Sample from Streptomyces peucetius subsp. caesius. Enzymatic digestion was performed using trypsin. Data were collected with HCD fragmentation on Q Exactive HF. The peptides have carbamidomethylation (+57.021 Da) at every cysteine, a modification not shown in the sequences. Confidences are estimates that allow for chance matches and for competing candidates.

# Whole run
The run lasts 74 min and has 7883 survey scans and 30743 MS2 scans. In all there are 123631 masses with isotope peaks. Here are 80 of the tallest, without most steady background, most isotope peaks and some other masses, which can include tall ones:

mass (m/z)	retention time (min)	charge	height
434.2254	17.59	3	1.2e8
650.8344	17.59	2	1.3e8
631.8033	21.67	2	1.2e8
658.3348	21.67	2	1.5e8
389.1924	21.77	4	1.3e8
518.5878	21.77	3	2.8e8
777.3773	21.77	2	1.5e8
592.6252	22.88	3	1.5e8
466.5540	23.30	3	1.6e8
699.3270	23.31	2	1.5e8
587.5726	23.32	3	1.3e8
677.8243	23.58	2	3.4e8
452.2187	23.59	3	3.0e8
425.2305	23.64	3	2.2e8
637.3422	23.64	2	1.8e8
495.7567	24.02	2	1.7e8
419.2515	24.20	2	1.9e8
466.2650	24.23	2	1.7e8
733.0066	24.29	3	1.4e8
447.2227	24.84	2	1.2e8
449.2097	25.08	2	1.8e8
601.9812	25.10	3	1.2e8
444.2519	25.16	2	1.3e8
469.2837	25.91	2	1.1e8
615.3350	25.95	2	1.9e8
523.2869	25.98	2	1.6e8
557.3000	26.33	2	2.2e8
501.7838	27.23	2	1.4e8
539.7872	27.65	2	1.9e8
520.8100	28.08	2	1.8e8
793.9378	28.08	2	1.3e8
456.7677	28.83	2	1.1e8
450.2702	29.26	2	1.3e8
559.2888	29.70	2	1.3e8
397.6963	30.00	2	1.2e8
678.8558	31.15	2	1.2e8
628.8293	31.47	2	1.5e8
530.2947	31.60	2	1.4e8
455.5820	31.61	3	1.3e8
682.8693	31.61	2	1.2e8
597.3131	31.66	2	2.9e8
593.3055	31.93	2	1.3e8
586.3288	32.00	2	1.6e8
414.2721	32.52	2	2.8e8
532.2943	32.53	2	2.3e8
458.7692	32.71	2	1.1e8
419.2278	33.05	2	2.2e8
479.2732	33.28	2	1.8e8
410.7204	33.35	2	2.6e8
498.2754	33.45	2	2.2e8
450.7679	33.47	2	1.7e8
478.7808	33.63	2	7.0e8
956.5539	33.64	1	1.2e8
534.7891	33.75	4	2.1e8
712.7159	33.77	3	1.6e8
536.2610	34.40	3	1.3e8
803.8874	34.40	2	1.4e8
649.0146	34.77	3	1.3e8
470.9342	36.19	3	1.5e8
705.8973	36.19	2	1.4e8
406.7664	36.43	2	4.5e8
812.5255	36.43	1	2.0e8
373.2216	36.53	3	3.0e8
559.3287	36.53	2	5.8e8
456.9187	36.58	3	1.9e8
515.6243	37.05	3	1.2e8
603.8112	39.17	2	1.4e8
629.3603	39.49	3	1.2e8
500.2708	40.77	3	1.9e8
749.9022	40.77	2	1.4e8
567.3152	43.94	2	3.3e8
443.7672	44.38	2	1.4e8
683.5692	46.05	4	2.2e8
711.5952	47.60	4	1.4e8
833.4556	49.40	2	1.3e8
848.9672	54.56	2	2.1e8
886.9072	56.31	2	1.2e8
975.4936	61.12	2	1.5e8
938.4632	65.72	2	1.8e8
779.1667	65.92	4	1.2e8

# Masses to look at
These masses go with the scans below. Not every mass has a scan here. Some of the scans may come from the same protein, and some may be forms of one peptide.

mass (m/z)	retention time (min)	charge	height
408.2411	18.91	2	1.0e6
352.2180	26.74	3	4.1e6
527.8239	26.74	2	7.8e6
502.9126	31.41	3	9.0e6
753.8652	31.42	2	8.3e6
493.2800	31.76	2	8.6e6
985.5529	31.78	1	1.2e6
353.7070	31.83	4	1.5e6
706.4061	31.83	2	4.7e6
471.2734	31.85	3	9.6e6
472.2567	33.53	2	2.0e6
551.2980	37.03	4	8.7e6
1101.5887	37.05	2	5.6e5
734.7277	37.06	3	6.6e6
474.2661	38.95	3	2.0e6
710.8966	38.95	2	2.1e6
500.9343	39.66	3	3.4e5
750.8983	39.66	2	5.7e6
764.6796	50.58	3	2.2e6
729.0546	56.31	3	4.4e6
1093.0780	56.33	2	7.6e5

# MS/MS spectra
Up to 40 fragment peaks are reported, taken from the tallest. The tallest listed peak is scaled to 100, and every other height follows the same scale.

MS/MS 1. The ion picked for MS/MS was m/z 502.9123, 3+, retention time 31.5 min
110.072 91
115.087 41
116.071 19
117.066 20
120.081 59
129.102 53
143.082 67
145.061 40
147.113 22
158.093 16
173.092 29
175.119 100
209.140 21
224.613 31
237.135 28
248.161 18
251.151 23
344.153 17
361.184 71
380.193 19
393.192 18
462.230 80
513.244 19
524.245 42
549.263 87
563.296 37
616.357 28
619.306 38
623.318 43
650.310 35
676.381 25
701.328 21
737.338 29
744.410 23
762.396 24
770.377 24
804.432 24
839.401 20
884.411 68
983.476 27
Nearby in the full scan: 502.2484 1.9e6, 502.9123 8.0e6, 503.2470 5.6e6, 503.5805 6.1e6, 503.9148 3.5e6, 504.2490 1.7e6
Explained peaks: 175.119 = y1 | 361.184 = y3 | 462.230 = y4 | 549.263 = y5 | 650.310 = y6 | 737.338 = y7 | 884.411 = y8 | 983.476 = y9 | 145.061 = b2 | 524.245 = b5 | 623.318 = b6 | 770.377 = b7 | 158.093 = y1-NH3 | 344.153 = y3-NH3 | 839.401 = b8-H2O | 117.066 = a2 | 209.140 = internal-HV-CO | 237.135 = internal-HV | 251.151 = internal-IH | 380.193 = internal-EIH | 110.072 = immonium H | 120.081 = immonium F
Candidate peptides:
1. SGEIHVFSTSTGER (0.99)

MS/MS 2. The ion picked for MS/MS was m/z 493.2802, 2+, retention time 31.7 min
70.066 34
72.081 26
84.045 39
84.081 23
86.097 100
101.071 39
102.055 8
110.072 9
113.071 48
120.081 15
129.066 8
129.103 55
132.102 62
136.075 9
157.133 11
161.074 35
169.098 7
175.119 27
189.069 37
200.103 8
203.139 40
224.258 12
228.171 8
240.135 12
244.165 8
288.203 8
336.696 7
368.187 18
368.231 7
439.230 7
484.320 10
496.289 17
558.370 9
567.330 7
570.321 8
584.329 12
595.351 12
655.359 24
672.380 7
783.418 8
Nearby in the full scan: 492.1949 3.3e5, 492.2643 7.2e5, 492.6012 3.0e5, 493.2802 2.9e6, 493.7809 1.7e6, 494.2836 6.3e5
Explained peaks: 132.102 = y1 | 203.139 = y2 | 570.321 = y6 | 189.069 = b2 | 655.359 = b7 | 783.418 = b8 | 161.074 = a2 | 169.098 = internal-PA | 200.103 = internal-AQ | 228.171 = internal-VK | 240.135 = internal-PAA | 368.231 = internal-KPAA | 439.230 = internal-PAAQA | 70.066 = immonium P | 72.081 = immonium V | 84.045 = immonium Q-NH3 | 84.081 = immonium K-NH3 | 86.097 = immonium L/I | 101.071 = immonium Q
Candidate peptides:
1. GMVKPAAQAL (0.99)
From: TerD family protein (OGH68_08220, A0ABY6I3K0)

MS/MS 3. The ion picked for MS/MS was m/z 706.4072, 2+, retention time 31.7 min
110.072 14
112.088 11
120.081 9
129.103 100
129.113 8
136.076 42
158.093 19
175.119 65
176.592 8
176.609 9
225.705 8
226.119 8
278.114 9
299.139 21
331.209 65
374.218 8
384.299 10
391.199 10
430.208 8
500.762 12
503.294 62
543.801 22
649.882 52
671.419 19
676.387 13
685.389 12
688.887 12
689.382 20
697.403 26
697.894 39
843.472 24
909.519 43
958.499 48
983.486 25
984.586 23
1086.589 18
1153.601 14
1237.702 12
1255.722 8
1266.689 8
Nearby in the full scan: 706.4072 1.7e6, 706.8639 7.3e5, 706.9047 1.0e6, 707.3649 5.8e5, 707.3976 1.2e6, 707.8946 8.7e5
Explained peaks: 175.119 = y1 | 503.294 = y5 | 500.762 = y9^2 | 909.519 = b8 | 1237.702 = b12 | 158.093 = y1-NH3 | 983.486 = y9-NH3 | 1153.601 = y11-NH3 | 1266.689 = y12-NH3 | 697.403 = precursor-H2O^2 | 697.894 = precursor-NH3^2 | 112.088 = immonium R-NH3 | 129.113 = immonium R
Candidate peptides:
1. KLGLPREDALSGR (0.90)

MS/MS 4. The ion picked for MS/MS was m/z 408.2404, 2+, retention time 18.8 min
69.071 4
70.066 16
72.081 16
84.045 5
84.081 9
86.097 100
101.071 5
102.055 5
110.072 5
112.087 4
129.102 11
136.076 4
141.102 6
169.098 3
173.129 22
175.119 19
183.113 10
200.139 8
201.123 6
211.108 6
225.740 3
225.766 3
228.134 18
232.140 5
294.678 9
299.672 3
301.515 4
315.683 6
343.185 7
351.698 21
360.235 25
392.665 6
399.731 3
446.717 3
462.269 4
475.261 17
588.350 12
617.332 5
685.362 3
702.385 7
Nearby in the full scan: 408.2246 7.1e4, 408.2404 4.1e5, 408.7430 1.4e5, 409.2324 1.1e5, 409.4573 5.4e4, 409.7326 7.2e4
Explained peaks: 175.119 = y1 | 232.140 = y2 | 360.235 = y3 | 475.261 = y4 | 588.350 = y5 | 294.678 = y5^2 | 702.385 = y6 | 351.698 = y6^2 | 228.134 = b2 | 685.362 = y6-NH3 | 343.185 = y6-NH3^2 | 211.108 = b2-NH3 | 200.139 = a2 | 399.731 = precursor-NH3^2 | 84.081 = immonium K-NH3 | 86.097 = immonium L/I | 112.087 = immonium R-NH3
Candidate peptides:
1. INLDKGR (0.99)
From: TerD family protein (OGH68_08220, A0ABY6I3K0)

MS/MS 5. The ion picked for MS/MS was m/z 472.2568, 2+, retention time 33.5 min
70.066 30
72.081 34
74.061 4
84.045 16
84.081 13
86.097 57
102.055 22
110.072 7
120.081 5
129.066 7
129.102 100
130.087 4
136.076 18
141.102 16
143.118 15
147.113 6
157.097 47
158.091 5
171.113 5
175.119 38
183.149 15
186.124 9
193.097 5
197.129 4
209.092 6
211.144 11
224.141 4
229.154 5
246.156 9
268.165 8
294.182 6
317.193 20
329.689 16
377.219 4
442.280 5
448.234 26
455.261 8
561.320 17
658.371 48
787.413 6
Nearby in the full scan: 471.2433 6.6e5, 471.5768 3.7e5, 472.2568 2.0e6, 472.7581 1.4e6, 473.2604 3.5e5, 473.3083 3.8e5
Explained peaks: 175.119 = y1 | 246.156 = y2 | 317.193 = y3 | 448.234 = y4 | 561.320 = y5 | 658.371 = y6 | 329.689 = y6^2 | 787.413 = y7 | 157.097 = b2 | 158.091 = y1-NH3 | 129.102 = a2 | 183.149 = internal-PL-CO | 211.144 = internal-PL | 70.066 = immonium P | 72.081 = immonium V | 84.045 = immonium E-H2O | 86.097 = immonium L/I | 102.055 = immonium E
Candidate peptides:
1. GVEPLMAAR (0.99)
From: DUF3180 domain-containing protein (OGH68_20430, A0ABY6I9C1)

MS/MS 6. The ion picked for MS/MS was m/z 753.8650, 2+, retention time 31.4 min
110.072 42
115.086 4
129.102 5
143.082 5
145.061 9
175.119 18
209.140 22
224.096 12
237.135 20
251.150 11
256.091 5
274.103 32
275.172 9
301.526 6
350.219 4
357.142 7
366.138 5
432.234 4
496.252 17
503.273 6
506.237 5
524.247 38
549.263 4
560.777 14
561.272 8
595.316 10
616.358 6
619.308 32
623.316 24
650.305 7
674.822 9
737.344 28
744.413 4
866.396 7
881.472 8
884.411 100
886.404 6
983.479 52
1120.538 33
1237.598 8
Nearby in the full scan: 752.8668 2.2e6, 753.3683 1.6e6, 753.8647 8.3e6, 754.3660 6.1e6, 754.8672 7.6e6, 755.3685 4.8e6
The same neutral mass as scan 1, in a different charge state and at about the same time. Recurring here: that scan's b5, b6, y1, y5, y6, y7, y8 and y9.
Explained peaks: 175.119 = y1 | 549.263 = y5 | 650.305 = y6 | 737.344 = y7 | 884.411 = y8 | 983.479 = y9 | 1120.538 = y10 | 560.777 = y10^2 | 145.061 = b2 | 274.103 = b3 | 524.247 = b5 | 623.316 = b6 | 866.396 = y8-H2O | 256.091 = b3-H2O | 506.237 = b5-H2O | 496.252 = a5 | 595.316 = a6 | 209.140 = internal-HV-CO | 237.135 = internal-HV | 251.150 = internal-IH | 350.219 = internal-IHV | 110.072 = immonium H
Candidate peptides:
1. SGEIHVFSTSTGER (0.99)

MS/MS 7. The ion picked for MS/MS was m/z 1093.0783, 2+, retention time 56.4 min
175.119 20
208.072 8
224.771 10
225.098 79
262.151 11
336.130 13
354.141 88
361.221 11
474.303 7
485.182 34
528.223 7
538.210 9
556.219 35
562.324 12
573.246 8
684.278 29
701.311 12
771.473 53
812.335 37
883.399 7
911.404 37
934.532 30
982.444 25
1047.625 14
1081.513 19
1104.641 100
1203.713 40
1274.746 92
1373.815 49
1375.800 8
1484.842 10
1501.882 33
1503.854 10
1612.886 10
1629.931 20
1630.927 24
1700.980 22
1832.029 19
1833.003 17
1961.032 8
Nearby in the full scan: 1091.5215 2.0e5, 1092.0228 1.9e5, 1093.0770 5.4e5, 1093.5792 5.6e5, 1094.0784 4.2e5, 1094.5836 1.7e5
Explained peaks: 175.119 = y1 | 262.151 = y2 | 361.221 = y3 | 474.303 = y4 | 771.473 = y7 | 934.532 = y8 | 1047.625 = y9 | 1104.641 = y10 | 1203.713 = y11 | 1274.746 = y12 | 1373.815 = y13 | 1501.882 = y14 | 1629.931 = y15 | 1700.980 = y16 | 1832.029 = y17 | 225.098 = b2 | 354.141 = b3 | 485.182 = b4 | 556.219 = b5 | 684.278 = b6 | 812.335 = b7 | 911.404 = b8 | 982.444 = b9 | 1081.513 = b10 | 1484.842 = y14-NH3 | 336.130 = b3-H2O | 538.210 = b5-H2O | 528.223 = a5 | 1630.927 = y15+i
Candidate peptides:
1. SHEMAQQVAVGLYPSLLVSR (0.99)

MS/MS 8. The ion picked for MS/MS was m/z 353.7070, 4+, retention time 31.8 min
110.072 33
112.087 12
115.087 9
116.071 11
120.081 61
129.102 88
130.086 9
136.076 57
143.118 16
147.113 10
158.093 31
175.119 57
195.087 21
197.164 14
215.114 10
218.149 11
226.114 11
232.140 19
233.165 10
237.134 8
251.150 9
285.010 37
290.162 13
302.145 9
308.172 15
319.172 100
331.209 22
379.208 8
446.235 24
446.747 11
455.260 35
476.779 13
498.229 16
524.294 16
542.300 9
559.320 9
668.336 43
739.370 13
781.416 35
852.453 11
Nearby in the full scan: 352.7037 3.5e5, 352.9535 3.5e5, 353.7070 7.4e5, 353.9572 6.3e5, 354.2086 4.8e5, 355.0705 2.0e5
Explained peaks: 175.119 = y1 | 232.140 = y2 | 319.172 = y3 | 455.260 = b8^2 | 158.093 = y1-NH3 | 215.114 = y2-NH3 | 302.145 = y3-NH3 | 446.747 = b8-NH3^2 | 498.229 = internal-PRED | 112.087 = immonium R-NH3
Candidate peptides:
1. KLGLPREDALSGR (0.90)

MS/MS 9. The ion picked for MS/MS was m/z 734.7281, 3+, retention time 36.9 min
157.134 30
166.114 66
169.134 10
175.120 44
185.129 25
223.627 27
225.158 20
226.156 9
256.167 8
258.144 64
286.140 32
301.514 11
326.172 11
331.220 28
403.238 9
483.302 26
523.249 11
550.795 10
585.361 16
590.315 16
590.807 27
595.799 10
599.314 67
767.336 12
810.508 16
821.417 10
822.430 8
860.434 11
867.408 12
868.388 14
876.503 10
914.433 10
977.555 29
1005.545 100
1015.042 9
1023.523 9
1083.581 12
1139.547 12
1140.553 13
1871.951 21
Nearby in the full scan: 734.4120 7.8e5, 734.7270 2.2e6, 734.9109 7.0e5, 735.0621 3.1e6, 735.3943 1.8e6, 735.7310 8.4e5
Explained peaks: 175.120 = y1 | 331.220 = y2 | 166.114 = y2^2 | 223.627 = y3^2 | 550.795 = y9^2 | 599.314 = y10^2 | 860.434 = y15^2 | 185.129 = b2 | 256.167 = b3 | 483.302 = b5 | 403.238 = b8^2 | 876.503 = b9 | 1005.545 = b10 | 1871.951 = b18 | 590.315 = y10-H2O^2 | 590.807 = y10-NH3^2 | 157.134 = a2 | 977.555 = a10 | 523.249 = internal-PPQAE
Candidate peptides:
1. ALAARPPQAEPPLLSEDDRR (0.99)

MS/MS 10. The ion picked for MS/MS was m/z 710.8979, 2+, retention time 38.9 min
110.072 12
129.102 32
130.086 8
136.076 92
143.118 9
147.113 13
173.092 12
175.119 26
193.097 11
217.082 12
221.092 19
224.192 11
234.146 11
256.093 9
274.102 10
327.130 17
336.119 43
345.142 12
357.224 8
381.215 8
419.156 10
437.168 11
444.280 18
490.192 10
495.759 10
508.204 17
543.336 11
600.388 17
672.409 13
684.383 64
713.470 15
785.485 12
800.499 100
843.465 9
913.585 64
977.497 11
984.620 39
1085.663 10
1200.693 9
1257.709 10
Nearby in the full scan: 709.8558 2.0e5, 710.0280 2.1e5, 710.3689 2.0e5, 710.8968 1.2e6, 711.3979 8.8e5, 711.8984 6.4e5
Explained peaks: 147.113 = y1 | 234.146 = y2 | 444.280 = y4 | 600.388 = y5 | 713.470 = y6 | 800.499 = y7 | 913.585 = y8 | 984.620 = y9 | 1085.663 = y10 | 543.336 = y10^2 | 1200.693 = y11 | 1257.709 = y12 | 221.092 = b2 | 336.119 = b3 | 437.168 = b4 | 508.204 = b5 | 977.497 = b9 | 129.102 = y1-H2O | 130.086 = y1-NH3 | 419.156 = b4-H2O | 490.192 = b5-H2O | 193.097 = a2 | 173.092 = internal-TA | 217.082 = internal-DT | 256.093 = internal-GDT-H2O | 274.102 = internal-GDT | 345.142 = internal-GDTA | 357.224 = internal-SLR | 136.076 = immonium Y
Candidate peptides:
1. YGDTAISLRPLSK (0.99)

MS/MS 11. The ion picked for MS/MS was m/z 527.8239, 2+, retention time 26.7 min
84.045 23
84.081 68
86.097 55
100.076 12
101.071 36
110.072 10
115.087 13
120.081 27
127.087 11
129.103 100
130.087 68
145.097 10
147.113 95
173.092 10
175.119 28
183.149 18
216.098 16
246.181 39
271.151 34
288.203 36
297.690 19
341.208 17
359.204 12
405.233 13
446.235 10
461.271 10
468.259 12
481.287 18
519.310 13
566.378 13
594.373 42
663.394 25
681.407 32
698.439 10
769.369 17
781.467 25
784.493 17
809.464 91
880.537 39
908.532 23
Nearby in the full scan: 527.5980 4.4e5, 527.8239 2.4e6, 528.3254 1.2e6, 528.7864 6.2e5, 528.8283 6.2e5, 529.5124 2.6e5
Explained peaks: 147.113 = y1 | 246.181 = y2 | 461.271 = y4 | 784.493 = y7 | 271.151 = b3 | 481.287 = b5 | 594.373 = b6 | 297.690 = b6^2 | 681.407 = b7 | 341.208 = b7^2 | 809.464 = b8 | 405.233 = b8^2 | 908.532 = b9 | 129.103 = y1-H2O | 130.087 = y1-NH3 | 663.394 = b7-H2O | 566.378 = a6 | 781.467 = a8 | 880.537 = a9 | 519.310 = precursor-NH3^2 | 216.098 = internal-SQ | 84.045 = immonium Q-NH3 | 84.081 = immonium K-NH3 | 86.097 = immonium L/I | 101.071 = immonium Q
Candidate peptides:
1. GGRPLLSQVK (0.99)
From: TerD family protein (OGH68_08220, A0ABY6I3K0)

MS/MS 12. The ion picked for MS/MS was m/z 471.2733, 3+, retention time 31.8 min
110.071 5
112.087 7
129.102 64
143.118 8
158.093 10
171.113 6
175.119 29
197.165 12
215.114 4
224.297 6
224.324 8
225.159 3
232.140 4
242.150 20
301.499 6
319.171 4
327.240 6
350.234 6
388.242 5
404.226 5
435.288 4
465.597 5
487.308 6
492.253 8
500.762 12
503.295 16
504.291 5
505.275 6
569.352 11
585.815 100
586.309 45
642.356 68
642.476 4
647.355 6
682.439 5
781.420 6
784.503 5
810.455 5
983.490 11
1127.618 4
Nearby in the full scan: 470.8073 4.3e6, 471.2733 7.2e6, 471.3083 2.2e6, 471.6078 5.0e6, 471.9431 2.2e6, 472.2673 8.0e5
Same neutral mass as scan 8, at another charge and at about the same time. Shared peaks include scan 8's y1, y2 and y3.
Explained peaks: 175.119 = y1 | 232.140 = y2 | 319.171 = y3 | 503.295 = y5 | 500.762 = y9^2 | 585.815 = y11^2 | 642.356 = y12^2 | 158.093 = y1-NH3 | 215.114 = y2-NH3 | 983.490 = y9-NH3 | 492.253 = y9-NH3^2 | 225.159 = b2-NH3 | 465.597 = precursor-NH3^3 | 143.118 = internal-LG-CO | 171.113 = internal-LG | 112.087 = immonium R-NH3
Candidate peptides:
1. KLGLPREDALSGR (0.99)

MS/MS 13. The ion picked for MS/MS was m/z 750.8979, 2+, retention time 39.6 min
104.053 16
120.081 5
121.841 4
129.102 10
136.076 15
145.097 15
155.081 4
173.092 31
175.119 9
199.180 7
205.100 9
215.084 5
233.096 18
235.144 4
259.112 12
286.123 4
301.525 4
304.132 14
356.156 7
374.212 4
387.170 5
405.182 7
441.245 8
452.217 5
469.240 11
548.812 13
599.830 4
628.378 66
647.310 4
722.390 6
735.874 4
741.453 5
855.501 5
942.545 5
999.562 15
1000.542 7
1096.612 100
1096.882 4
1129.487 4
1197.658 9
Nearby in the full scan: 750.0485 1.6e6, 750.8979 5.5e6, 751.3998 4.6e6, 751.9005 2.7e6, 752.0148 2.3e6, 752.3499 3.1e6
Explained peaks: 175.119 = y1 | 628.378 = y6 | 741.453 = y7 | 855.501 = y8 | 942.545 = y9 | 999.562 = y10 | 1096.612 = y11 | 548.812 = y11^2 | 1197.658 = y12 | 173.092 = b2 | 304.132 = b3 | 405.182 = b4 | 155.081 = b2-H2O | 286.123 = b3-H2O | 387.170 = b4-H2O | 145.097 = a2 | 205.100 = internal-MT-CO | 215.084 = internal-MT-H2O | 233.096 = internal-MT | 356.156 = internal-PGSN | 469.240 = internal-PGSNI | 104.053 = immonium M
Candidate peptides:
1. TAMTPGSNIPLTAAR (0.99)
From: TerD family protein (OGH68_08220, A0ABY6I3K0)

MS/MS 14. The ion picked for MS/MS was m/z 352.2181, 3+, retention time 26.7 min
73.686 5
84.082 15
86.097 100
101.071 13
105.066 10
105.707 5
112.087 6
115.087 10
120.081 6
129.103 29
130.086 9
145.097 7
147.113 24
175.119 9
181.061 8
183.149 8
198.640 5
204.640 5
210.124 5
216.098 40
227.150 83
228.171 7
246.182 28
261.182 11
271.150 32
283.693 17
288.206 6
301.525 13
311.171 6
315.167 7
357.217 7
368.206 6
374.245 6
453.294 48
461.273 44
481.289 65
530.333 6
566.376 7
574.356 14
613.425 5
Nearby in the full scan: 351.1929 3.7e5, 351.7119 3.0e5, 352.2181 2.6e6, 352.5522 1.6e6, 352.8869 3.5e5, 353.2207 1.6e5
Same neutral mass as scan 11, at another charge and at about the same time. Recurring here: that scan's b3, b5, y1, y2 and y4.
Explained peaks: 147.113 = y1 | 246.182 = y2 | 374.245 = y3 | 461.273 = y4 | 574.356 = y5 | 271.150 = b3 | 368.206 = b4 | 481.289 = b5 | 129.103 = y1-H2O | 130.086 = y1-NH3 | 228.171 = y2-H2O | 357.217 = y3-NH3 | 453.294 = a5 | 216.098 = internal-SQ | 315.167 = internal-SQV | 84.082 = immonium K-NH3 | 86.097 = immonium L/I | 101.071 = immonium Q | 112.087 = immonium R-NH3
Candidate peptides:
1. GGRPLLSQVK (0.99)
From: TerD family protein (OGH68_08220, A0ABY6I3K0)

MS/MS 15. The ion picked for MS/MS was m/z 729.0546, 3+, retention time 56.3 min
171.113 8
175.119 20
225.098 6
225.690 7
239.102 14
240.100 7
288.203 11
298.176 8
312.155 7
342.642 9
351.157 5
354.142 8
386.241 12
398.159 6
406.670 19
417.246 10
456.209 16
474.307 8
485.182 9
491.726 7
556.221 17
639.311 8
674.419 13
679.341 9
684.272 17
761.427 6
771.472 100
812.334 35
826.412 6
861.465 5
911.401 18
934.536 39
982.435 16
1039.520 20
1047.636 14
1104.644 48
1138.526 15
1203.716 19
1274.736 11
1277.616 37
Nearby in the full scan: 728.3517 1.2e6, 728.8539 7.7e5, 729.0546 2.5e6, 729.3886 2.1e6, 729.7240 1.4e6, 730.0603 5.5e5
The same neutral mass as scan 7, at another charge and at about the same time. The peaks in common include scan 7's y1, y4, y7, y8, y9, y10, y11 and y12.
Explained peaks: 175.119 = y1 | 474.307 = y4 | 674.419 = y6 | 771.472 = y7 | 386.241 = y7^2 | 934.536 = y8 | 1047.636 = y9 | 1104.644 = y10 | 1203.716 = y11 | 1274.736 = y12 | 225.098 = b2 | 354.142 = b3 | 485.182 = b4 | 556.221 = b5 | 684.272 = b6 | 342.642 = b6^2 | 812.334 = b7 | 406.670 = b7^2 | 911.401 = b8 | 456.209 = b8^2 | 982.435 = b9 | 491.726 = b9^2 | 1138.526 = b11 | 398.159 = b7-NH3^2 | 171.113 = internal-VA | 298.176 = internal-PSL
Candidate peptides:
1. SHEMAQQVAVGLYPSLLVSR (0.99)

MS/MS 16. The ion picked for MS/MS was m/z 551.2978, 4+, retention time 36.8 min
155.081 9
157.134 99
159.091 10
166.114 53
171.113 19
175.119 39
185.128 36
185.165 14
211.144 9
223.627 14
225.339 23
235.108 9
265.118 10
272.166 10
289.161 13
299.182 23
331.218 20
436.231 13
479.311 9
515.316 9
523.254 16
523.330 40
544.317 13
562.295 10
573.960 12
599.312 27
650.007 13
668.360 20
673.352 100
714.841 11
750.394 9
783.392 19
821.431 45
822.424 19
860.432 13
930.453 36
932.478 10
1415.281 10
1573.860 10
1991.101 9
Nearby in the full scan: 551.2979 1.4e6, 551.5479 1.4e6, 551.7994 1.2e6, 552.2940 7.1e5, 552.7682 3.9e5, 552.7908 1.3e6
Same neutral mass as scan 9, at another charge and at about the same time. The peaks in common include scan 9's b2, y1, y2, y2^2, y3^2, y10^2 and y15^2.
Explained peaks: 175.119 = y1 | 331.218 = y2 | 166.114 = y2^2 | 223.627 = y3^2 | 599.312 = y10^2 | 860.432 = y15^2 | 573.960 = y15^3 | 673.352 = y18^3 | 185.128 = b2 | 157.134 = a2 | 211.144 = internal-PL | 299.182 = internal-AAR | 523.254 = internal-PPQAE
Candidate peptides:
1. ALAARPPQAEPPLLSEDDRR (0.90)

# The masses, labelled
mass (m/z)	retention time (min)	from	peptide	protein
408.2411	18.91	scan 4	INLDKGR	TerD family protein (A0ABY6I3K0)
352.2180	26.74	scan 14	GGRPLLSQVK	TerD family protein (A0ABY6I3K0)
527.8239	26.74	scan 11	GGRPLLSQVK	TerD family protein (A0ABY6I3K0)
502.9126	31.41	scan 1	SGEIHVFSTSTGER	-
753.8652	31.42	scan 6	SGEIHVFSTSTGER	-
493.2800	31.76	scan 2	GMVKPAAQAL	TerD family protein (A0ABY6I3K0)
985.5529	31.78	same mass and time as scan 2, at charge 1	GMVKPAAQAL	TerD family protein (A0ABY6I3K0)
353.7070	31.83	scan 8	KLGLPREDALSGR	-
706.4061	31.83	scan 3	KLGLPREDALSGR	-
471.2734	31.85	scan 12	KLGLPREDALSGR	-
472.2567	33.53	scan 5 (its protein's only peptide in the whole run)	GVEPLMAAR	DUF3180 domain-containing protein (A0ABY6I9C1) (rests on one peptide)
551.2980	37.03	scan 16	ALAARPPQAEPPLLSEDDRR	-
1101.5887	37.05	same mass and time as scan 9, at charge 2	ALAARPPQAEPPLLSEDDRR	-
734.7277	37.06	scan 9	ALAARPPQAEPPLLSEDDRR	-
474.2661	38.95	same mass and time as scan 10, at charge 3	YGDTAISLRPLSK	-
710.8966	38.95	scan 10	YGDTAISLRPLSK	-
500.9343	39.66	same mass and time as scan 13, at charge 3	TAMTPGSNIPLTAAR	TerD family protein (A0ABY6I3K0)
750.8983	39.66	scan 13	TAMTPGSNIPLTAAR	TerD family protein (A0ABY6I3K0)
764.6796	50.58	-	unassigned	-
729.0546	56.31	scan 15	SHEMAQQVAVGLYPSLLVSR	-
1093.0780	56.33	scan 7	SHEMAQQVAVGLYPSLLVSR	-

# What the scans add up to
- Scans 2, 4, 11, 13 and 14: 4 peptides of TerD family protein (OGH68_08220, A0ABY6I3K0). These scans cover residues 2-16, 211-217, 231-240 and 391-400 of its 400 residues.